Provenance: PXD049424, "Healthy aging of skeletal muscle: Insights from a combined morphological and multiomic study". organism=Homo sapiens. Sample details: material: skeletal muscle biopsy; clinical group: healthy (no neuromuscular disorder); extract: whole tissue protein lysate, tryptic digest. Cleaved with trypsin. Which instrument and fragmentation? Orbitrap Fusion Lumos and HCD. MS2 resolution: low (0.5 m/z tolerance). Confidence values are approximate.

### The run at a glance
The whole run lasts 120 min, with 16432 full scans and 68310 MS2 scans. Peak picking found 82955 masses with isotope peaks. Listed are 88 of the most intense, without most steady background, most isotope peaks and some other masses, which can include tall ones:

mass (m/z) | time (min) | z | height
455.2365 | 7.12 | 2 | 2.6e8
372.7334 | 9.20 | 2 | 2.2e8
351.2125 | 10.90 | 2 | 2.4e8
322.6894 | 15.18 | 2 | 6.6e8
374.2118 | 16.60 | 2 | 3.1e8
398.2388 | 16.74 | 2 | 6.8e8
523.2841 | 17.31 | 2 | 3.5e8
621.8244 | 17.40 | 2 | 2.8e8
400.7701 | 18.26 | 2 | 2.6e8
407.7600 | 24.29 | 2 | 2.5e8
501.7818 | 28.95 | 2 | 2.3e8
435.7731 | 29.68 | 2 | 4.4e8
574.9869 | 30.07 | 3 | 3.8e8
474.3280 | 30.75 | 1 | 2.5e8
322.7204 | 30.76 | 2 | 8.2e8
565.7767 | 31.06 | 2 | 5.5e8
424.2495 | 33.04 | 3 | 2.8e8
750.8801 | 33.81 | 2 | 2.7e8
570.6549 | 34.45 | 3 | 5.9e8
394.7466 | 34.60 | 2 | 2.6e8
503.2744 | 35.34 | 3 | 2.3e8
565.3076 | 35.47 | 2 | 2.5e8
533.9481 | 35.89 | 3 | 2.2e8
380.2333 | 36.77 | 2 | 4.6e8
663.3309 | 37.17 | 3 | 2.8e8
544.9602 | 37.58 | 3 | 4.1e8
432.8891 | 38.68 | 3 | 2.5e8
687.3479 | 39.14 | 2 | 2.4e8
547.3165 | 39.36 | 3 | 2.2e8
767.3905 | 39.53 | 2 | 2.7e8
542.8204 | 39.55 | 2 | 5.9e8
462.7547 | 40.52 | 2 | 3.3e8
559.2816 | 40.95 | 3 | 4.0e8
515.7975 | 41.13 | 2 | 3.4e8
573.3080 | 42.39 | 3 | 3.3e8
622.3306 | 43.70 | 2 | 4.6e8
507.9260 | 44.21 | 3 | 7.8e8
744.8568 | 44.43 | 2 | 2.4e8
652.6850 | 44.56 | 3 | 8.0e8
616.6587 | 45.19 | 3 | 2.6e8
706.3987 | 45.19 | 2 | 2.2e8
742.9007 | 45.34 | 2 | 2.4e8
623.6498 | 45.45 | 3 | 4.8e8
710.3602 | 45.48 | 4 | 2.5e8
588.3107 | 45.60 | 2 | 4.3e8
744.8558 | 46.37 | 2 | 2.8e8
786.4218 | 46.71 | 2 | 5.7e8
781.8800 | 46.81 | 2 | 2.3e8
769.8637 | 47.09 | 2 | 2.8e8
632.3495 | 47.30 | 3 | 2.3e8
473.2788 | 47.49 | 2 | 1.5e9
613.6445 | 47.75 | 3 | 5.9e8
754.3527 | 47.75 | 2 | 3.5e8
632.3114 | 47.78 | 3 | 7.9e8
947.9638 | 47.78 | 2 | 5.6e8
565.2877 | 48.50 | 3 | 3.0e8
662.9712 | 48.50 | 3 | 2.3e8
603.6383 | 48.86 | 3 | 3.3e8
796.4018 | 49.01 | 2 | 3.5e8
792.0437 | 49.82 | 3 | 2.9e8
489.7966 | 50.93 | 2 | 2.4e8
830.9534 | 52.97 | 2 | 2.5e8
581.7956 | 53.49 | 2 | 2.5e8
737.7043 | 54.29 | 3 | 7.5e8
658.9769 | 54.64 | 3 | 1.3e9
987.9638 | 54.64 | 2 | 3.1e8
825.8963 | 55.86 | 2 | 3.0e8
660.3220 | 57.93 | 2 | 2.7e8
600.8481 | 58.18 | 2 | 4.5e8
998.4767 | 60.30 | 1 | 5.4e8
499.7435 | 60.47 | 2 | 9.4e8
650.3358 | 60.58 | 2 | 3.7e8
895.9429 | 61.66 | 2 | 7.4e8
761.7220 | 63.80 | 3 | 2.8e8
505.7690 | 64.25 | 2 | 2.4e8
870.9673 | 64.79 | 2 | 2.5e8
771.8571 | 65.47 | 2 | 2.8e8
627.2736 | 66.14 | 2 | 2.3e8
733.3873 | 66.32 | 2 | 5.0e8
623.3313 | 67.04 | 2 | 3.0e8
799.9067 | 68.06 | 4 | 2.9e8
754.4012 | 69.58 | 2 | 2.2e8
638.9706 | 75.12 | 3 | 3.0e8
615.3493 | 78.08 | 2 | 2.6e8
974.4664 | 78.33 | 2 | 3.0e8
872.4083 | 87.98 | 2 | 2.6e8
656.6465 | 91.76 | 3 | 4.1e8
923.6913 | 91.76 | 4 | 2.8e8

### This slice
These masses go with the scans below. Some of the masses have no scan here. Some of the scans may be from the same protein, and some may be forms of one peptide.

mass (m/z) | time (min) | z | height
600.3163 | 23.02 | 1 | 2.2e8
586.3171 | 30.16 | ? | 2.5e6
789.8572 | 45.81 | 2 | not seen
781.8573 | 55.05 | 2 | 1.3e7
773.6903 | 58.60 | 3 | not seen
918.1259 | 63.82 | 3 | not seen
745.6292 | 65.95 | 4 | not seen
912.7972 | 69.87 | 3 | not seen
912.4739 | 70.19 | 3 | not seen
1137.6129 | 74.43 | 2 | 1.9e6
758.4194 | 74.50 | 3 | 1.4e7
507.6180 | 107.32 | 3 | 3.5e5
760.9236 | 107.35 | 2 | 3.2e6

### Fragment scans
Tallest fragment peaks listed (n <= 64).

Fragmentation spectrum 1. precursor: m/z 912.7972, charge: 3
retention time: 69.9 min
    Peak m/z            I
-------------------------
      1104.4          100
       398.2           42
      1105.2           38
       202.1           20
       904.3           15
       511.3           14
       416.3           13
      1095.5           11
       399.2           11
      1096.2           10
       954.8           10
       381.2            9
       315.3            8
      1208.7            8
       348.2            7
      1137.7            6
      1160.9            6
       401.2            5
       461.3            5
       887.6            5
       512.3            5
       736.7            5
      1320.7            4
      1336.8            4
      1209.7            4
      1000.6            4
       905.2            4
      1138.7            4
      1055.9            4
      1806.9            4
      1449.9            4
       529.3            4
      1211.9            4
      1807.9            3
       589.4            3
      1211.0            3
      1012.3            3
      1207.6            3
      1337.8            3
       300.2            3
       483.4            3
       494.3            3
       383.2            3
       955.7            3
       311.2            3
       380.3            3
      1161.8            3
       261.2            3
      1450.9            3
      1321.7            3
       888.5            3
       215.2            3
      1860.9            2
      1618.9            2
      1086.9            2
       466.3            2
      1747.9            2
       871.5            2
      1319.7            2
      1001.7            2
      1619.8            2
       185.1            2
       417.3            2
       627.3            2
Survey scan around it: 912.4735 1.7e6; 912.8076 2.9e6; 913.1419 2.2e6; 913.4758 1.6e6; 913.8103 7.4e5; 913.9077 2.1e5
ID: SNITIPSDTPEMLQAHIN(deam)ALQISNK
Probability: 60%
Runners-up: SNITIPSDTPEMLQ(deam)AHINALQISNK (prob. 20%); SNITIPSDTPEMLQAHINALQ(deam)ISNK (prob. 5%)
The fragments leave the site open.
Fragment assignments under the best match: 1104.4 = y20++, 398.2 = b4-H2O, 202.1 = b2, 904.3 = y16++, 511.3 = b5-H2O, 416.3 = b4, 1095.5 = y20-H2O++, 954.8 = y17++, 315.3 = b3, 348.2 = y3, 461.3 = y4, 529.3 = b5, 1211.9 = y22++, 589.4 = y5, 261.2 = y2, 871.5 = y8-NH3, 1319.7 = y12-H2O, 185.1 = b2-NH3, 417.3 = b4 isotope

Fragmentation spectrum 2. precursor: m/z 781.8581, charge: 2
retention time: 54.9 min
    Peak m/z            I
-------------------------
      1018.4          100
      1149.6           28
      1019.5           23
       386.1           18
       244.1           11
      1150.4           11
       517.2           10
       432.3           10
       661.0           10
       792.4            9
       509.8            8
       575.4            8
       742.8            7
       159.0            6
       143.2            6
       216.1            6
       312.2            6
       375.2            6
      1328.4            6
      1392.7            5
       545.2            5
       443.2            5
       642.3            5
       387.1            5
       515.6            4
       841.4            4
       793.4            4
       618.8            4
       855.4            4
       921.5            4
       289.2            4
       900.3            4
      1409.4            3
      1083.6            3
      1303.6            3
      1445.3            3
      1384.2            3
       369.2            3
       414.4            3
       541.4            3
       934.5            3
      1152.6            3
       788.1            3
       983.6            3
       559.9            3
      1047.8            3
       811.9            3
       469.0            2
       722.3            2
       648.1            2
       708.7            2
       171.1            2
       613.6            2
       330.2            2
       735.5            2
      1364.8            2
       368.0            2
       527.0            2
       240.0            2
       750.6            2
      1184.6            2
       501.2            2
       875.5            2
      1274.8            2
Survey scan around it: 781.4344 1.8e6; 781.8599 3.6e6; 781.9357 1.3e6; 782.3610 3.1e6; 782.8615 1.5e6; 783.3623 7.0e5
ID: GIGWMPEGSVEMNR
Probability: 99%
Fragment assignments: 1018.4 = y9, 1149.6 = y10, 1019.5 = y9 isotope, 386.1 = a4, 1150.4 = y10 isotope, 517.2 = a5, 792.4 = y7, 509.8 = y9++, 575.4 = y10++, 159.0 = immonium W, 143.2 = a2, 1392.7 = y12, 545.2 = b5, 642.3 = b6, 793.4 = y7 isotope, 921.5 = y8, 289.2 = y2, 171.1 = b2, 735.5 = y6

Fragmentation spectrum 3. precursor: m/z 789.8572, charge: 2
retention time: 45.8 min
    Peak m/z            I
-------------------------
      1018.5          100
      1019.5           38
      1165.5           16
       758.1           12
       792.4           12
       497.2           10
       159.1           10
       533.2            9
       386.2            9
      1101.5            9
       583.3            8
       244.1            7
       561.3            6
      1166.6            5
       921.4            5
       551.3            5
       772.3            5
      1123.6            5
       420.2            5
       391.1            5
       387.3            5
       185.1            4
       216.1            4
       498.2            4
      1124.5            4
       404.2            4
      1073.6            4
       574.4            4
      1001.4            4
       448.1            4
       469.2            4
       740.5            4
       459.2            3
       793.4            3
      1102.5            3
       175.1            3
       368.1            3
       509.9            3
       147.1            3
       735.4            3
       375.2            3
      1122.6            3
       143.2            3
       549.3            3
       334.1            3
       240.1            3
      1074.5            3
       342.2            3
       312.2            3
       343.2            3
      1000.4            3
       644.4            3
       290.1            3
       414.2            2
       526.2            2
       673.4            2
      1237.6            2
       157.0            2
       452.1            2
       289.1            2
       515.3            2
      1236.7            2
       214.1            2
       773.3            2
Relative to scan 2, this peptide measures about 16.00 Da heavier. Recurring here: scan 2's y2, y6, y7, y8, y9 and y9++. Shifted by that mass, divided by the ion's charge: that scan's b5 to 561.3, y10 to 1165.5, y10++ to 583.3.
ID: GIGWM(ox)PEGSVEMNR
Probability: 99%
Fragment assignments: 1018.5 = y9, 1019.5 = y9 isotope, 1165.5 = y10, 792.4 = y7, 159.1 = immonium W, 533.2 = a5, 386.2 = a4, 583.3 = y10++, 561.3 = b5, 1166.6 = y10 isotope, 921.4 = y8, 420.2 = y3, 1001.4 = y9-NH3, 793.4 = y7 isotope, 175.1 = y1, 509.9 = y9++, 735.4 = y6, 143.2 = a2, 549.3 = y4, 1000.4 = y9-H2O, 414.2 = b4, 289.1 = y2

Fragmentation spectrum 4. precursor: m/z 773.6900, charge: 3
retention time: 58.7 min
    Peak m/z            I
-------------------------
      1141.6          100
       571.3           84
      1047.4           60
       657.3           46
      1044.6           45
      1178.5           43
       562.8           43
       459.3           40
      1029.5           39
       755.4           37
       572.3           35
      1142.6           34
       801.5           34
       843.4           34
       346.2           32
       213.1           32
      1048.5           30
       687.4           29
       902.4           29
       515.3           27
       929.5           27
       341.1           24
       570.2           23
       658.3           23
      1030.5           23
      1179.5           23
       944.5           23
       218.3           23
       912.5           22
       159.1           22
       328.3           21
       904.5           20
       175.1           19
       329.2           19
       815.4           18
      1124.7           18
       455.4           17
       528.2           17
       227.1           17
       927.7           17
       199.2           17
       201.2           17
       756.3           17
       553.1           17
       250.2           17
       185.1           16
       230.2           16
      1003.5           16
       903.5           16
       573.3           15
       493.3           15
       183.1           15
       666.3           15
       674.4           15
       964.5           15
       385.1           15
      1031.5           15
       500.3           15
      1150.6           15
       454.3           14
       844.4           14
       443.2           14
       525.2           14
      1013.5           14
ID: NYLHEWTCMPDQNDIIQAK
Probability: 90%
Fragment assignments: 1141.6 = y10, 571.3 = y10++, 1047.4 = b8, 657.3 = b5, 1044.6 = y9, 1178.5 = b9, 459.3 = y4, 1029.5 = b8-H2O, 1142.6 = y10 isotope, 801.5 = y7, 843.4 = b6, 346.2 = y3, 1048.5 = b8 isotope, 687.4 = y6, 929.5 = y8, 658.3 = b5 isotope, 1030.5 = b8-H2O isotope, 1179.5 = b9 isotope, 944.5 = b7, 218.3 = y2, 912.5 = y8-NH3, 159.1 = immonium W, 815.4 = a6, 528.2 = b4, 201.2 = y2-NH3, 250.2 = a2, 230.2 = y4++, 500.3 = a4, 844.4 = b6 isotope

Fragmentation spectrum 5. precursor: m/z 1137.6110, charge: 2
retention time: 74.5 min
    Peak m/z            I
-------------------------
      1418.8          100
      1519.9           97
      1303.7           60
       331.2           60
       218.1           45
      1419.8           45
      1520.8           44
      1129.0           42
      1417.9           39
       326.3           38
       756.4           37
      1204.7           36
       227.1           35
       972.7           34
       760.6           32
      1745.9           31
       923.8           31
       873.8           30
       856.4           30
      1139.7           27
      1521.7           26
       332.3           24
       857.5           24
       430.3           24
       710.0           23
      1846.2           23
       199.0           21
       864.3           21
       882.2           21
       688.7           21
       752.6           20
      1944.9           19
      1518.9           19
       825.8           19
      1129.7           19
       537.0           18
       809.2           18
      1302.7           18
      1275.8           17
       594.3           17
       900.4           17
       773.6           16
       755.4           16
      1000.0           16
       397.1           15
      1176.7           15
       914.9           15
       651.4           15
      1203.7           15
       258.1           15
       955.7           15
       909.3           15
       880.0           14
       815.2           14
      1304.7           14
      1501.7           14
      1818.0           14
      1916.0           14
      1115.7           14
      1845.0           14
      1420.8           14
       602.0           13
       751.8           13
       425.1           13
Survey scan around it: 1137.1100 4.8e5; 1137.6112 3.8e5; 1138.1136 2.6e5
ID: no peptide assigned

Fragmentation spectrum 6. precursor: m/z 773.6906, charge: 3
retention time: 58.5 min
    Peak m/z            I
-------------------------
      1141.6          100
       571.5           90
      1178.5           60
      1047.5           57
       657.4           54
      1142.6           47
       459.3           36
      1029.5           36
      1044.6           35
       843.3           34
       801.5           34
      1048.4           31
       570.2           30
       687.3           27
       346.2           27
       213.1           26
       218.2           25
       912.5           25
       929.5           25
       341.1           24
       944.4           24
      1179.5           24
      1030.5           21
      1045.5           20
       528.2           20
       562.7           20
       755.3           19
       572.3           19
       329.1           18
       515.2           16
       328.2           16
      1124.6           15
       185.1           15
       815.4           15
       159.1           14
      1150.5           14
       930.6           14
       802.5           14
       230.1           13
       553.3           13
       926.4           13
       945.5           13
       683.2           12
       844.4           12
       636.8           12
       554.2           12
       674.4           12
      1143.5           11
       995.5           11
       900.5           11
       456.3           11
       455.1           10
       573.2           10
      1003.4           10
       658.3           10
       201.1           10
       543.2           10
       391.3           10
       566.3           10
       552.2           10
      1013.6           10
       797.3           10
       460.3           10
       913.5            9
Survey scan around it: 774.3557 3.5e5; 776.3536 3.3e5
The same precursor as scan 4 and at about the same time. Recurring here: that scan's y3, y4, y6, y7, y8, y9, y10 and y10++.
ID: NYLHEWTCMPDQNDIIQAK
Probability: 90%
Fragment assignments: 1141.6 = y10, 571.5 = y10++, 1178.5 = b9, 1047.5 = b8, 657.4 = b5, 1142.6 = y10 isotope, 459.3 = y4, 1029.5 = b8-H2O, 1044.6 = y9, 843.3 = b6, 801.5 = y7, 1048.4 = b8 isotope, 687.3 = y6, 346.2 = y3, 218.2 = y2, 912.5 = y8-NH3, 929.5 = y8, 944.4 = b7, 1179.5 = b9 isotope, 1030.5 = b8-H2O isotope, 1045.5 = y9 isotope, 528.2 = b4, 329.1 = b5++ or y3-NH3, 1124.6 = y10-NH3, 815.4 = a6, 159.1 = immonium W, 930.6 = y8 isotope, 802.5 = y7 isotope, 926.4 = b7-H2O, 945.5 = b7 isotope, 844.4 = b6 isotope, 636.8 = y11++, 658.3 = b5 isotope, 391.3 = b3, 460.3 = y4 isotope, 913.5 = y8-NH3 isotope

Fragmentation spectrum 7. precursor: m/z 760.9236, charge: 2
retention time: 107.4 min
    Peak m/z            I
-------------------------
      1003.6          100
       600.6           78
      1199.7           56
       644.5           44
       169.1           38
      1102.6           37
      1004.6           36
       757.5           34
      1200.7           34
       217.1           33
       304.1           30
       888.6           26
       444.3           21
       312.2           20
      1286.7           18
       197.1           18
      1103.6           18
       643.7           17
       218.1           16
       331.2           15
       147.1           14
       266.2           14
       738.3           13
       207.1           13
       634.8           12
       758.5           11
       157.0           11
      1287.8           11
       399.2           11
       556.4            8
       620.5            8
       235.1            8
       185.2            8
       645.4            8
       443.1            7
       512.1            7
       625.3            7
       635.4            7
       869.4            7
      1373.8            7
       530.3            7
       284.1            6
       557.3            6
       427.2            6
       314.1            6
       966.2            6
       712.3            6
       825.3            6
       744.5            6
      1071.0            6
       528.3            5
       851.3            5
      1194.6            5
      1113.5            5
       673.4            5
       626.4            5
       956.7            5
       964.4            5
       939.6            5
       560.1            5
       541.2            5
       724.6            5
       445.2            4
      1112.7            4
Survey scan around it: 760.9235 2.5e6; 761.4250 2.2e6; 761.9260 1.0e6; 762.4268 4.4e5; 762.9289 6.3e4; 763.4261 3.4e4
ID: FSSPVDMLSILLAK
Probability: 99%
Fragment assignments: 1003.6 = y9, 600.6 = y11++, 1199.7 = y11, 644.5 = y6, 1102.6 = y10, 1004.6 = y9 isotope, 757.5 = y7, 1200.7 = y11 isotope, 217.1 = b2-H2O, 304.1 = b3-H2O, 888.6 = y8, 444.3 = y4, 1286.7 = y12, 1103.6 = y10 isotope, 218.1 = y2, 331.2 = y3, 147.1 = y1, 207.1 = a2, 634.8 = y12-H2O++, 758.5 = y7 isotope, 1287.8 = y12 isotope, 235.1 = b2, 645.4 = y6 isotope, 1373.8 = y13, 427.2 = y4-NH3, 314.1 = y3-NH3, 964.4 = b9, 445.2 = y4 isotope

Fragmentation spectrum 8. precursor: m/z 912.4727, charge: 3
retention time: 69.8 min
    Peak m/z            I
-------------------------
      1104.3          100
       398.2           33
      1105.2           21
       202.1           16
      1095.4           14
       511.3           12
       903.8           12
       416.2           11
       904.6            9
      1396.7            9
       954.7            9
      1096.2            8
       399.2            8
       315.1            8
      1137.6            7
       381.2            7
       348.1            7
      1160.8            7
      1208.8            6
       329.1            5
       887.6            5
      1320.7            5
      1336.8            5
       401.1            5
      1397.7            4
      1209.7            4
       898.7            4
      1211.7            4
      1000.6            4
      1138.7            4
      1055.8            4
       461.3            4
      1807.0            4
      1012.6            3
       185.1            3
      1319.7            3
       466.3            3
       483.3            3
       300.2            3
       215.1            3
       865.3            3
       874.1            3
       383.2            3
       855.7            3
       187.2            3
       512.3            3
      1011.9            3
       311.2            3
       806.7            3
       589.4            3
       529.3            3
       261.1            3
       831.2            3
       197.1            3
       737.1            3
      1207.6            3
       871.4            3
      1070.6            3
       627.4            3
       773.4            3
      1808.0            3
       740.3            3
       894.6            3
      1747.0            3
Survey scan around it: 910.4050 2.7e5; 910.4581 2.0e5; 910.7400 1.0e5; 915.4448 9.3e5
ID: SNITIPSDTPEMLQAHINALQISNK
Probability: 99%
Fragment assignments: 1104.3 = y20++, 398.2 = b4-H2O, 202.1 = b2, 1095.4 = y20-H2O++ or y20-NH3++, 511.3 = b5-H2O, 903.8 = y16++, 416.2 = b4, 954.7 = y17++, 315.1 = b3, 1137.6 = y10, 348.1 = y3, 1160.8 = y21++, 1208.8 = y11, 887.6 = y8, 1336.8 = y12, 1209.7 = y11 isotope, 1000.6 = y9, 1138.7 = y10 isotope, 461.3 = y4, 1807.0 = y16, 185.1 = b2-NH3, 1319.7 = y12-NH3, 855.7 = y15++, 1011.9 = y18++, 589.4 = y5, 529.3 = b5, 261.1 = y2, 773.4 = y7, 1808.0 = y16 isotope

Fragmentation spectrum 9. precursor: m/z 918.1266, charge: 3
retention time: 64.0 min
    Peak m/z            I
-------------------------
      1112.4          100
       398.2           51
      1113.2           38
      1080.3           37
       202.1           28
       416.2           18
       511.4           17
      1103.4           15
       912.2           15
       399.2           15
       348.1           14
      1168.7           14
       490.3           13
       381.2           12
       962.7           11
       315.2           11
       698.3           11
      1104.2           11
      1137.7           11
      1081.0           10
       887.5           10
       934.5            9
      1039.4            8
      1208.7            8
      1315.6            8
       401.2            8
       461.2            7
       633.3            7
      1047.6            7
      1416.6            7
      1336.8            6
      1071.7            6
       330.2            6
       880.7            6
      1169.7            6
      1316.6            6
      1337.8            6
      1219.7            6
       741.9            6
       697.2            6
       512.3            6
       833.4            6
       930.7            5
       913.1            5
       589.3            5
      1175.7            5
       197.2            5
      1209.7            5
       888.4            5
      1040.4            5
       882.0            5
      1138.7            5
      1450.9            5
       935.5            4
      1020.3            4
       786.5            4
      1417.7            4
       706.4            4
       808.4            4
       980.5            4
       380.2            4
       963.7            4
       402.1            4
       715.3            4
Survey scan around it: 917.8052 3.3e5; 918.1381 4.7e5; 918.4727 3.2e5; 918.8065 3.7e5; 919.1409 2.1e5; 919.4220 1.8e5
ID: SNITIPSDTPEM(ox)LQ(deam)AHINALQISNK
Probability: 35%
Runners-up: SNITIPSDTPEM(ox)LQAHIN(deam)ALQISNK (prob. 30%); SNITIPSDTP(ox)EMLQ(deam)AHINALQISNK (prob. 15%)
The fragments leave the site open.
Fragment assignments under the best match: 1112.4 = y20++, 398.2 = b4-H2O, 202.1 = b2, 416.2 = b4, 511.4 = b5-H2O, 912.2 = precursor-H2O+++, 348.1 = y3, 962.7 = y17++, 315.2 = b3, 1137.7 = y10, 887.5 = y8, 1208.7 = y11, 461.2 = y4, 330.2 = y3-H2O, 1219.7 = y22++, 589.3 = y5, 1209.7 = y11 isotope, 888.4 = y8 isotope, 1138.7 = y10 isotope, 1450.9 = y13, 808.4 = b15++

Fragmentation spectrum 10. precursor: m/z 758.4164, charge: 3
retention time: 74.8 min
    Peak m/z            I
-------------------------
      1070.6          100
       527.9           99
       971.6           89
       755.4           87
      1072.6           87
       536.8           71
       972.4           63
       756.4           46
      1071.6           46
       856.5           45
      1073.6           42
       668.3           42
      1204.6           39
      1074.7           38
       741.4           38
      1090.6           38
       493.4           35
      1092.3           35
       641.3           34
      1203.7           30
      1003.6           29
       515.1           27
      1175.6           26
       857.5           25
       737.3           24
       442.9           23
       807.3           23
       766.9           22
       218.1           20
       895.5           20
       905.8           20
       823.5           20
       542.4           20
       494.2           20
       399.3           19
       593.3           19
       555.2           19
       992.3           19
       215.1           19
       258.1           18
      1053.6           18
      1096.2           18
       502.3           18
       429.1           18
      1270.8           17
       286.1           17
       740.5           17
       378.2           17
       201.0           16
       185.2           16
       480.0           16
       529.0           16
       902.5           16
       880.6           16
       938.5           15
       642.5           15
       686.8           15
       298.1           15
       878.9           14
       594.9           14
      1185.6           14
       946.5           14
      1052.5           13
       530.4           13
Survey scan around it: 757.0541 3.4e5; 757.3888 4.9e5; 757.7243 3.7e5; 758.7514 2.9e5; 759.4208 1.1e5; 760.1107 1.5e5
ID: TRPEALSFTSIVDTPEVVLAK
Probability: 99%
Fragment assignments: 1070.6 = y10, 971.6 = y9, 755.4 = y7 or b7, 1072.6 = b10-H2O, 536.8 = b10-H2O++, 972.4 = y9 isotope, 1071.6 = y10 isotope, 856.5 = y8, 1073.6 = b10-H2O isotope, 668.3 = b6, 1090.6 = b10, 1203.7 = b11, 1003.6 = b9, 857.5 = y8 isotope, 218.1 = y2, 895.5 = y17++, 593.3 = b11-H2O++, 555.2 = b5, 258.1 = b2, 1053.6 = y10-NH3, 502.3 = b9++, 1270.8 = y12, 378.2 = b7++ or y7++, 902.5 = b8, 686.8 = y13++

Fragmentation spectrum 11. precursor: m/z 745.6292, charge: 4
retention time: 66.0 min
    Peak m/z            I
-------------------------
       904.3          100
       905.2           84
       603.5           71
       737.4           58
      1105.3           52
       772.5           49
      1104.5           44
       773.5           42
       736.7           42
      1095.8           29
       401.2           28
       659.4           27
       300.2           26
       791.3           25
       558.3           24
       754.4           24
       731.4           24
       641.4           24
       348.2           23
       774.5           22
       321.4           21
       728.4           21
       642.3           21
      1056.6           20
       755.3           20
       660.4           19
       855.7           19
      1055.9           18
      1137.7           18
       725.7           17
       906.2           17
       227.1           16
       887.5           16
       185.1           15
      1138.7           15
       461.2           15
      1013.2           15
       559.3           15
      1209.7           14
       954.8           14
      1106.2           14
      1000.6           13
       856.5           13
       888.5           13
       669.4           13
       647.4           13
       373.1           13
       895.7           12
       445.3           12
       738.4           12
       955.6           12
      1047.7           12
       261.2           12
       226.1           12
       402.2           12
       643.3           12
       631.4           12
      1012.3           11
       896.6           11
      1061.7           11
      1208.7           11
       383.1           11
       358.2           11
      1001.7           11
ID: DKSNITIPSDTPEMLQAHIN(deam)ALQISNK
Probability: 40%
Runners-up: DKSNITIPSDTPEMLQAHINALQ(deam)ISNK (prob. 30%); DKSNITIPSDTPEMLQ(deam)AHINALQISNK (prob. 25%)
The fragments leave the site open.
Fragment assignments under the best match: 904.3 = y16++, 603.5 = y16+++, 772.5 = b7, 1104.5 = y20++ or b20++, 773.5 = y7, 736.7 = b20+++ or y20+++, 659.4 = b6, 558.3 = b5, 754.4 = b7-H2O, 641.4 = b6-H2O, 348.2 = y3, 774.5 = y7 isotope, 227.1 = b2-NH3, 1138.7 = y10, 461.2 = y4, 1209.7 = y11, 888.5 = y8, 669.4 = y12++ or y18-H2O+++, 445.3 = b4, 261.2 = y2, 226.1 = b2-H2O

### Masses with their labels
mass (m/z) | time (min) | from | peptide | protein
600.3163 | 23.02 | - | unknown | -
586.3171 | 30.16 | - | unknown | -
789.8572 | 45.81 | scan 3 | GIGWM(ox)PEGSVEMNR | NEB
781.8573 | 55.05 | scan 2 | GIGWMPEGSVEMNR | NEB
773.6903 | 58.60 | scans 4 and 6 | NYLHEWTCMPDQNDIIQAK | NEB
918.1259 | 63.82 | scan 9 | SNITIPSDTPEM(ox)LQ(deam)AHINALQISNK (only a guess) | NEB, if the peptide is right
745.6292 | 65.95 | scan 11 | DKSNITIPSDTPEMLQAHIN(deam)ALQISNK (site uncertain) | NEB
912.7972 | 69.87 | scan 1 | SNITIPSDTPEMLQAHIN(deam)ALQISNK (site uncertain) | NEB
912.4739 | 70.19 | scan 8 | SNITIPSDTPEMLQAHINALQISNK | NEB
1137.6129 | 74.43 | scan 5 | unknown | -
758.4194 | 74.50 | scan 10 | TRPEALSFTSIVDTPEVVLAK | NEB
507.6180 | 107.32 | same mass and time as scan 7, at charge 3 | FSSPVDMLSILLAK | NEB
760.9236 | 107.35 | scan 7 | FSSPVDMLSILLAK | NEB

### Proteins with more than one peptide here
- Scans 1, 2, 3, 4, 6, 7, 8, 10 and 11: 6 peptides of Nebulin (NEB, P20929). These scans cover residues 4058-4071, 4084-4102, 4122-4135, 4150-4170 and 4188-4214 of its 8525 residues. Scan 9 may belong here too.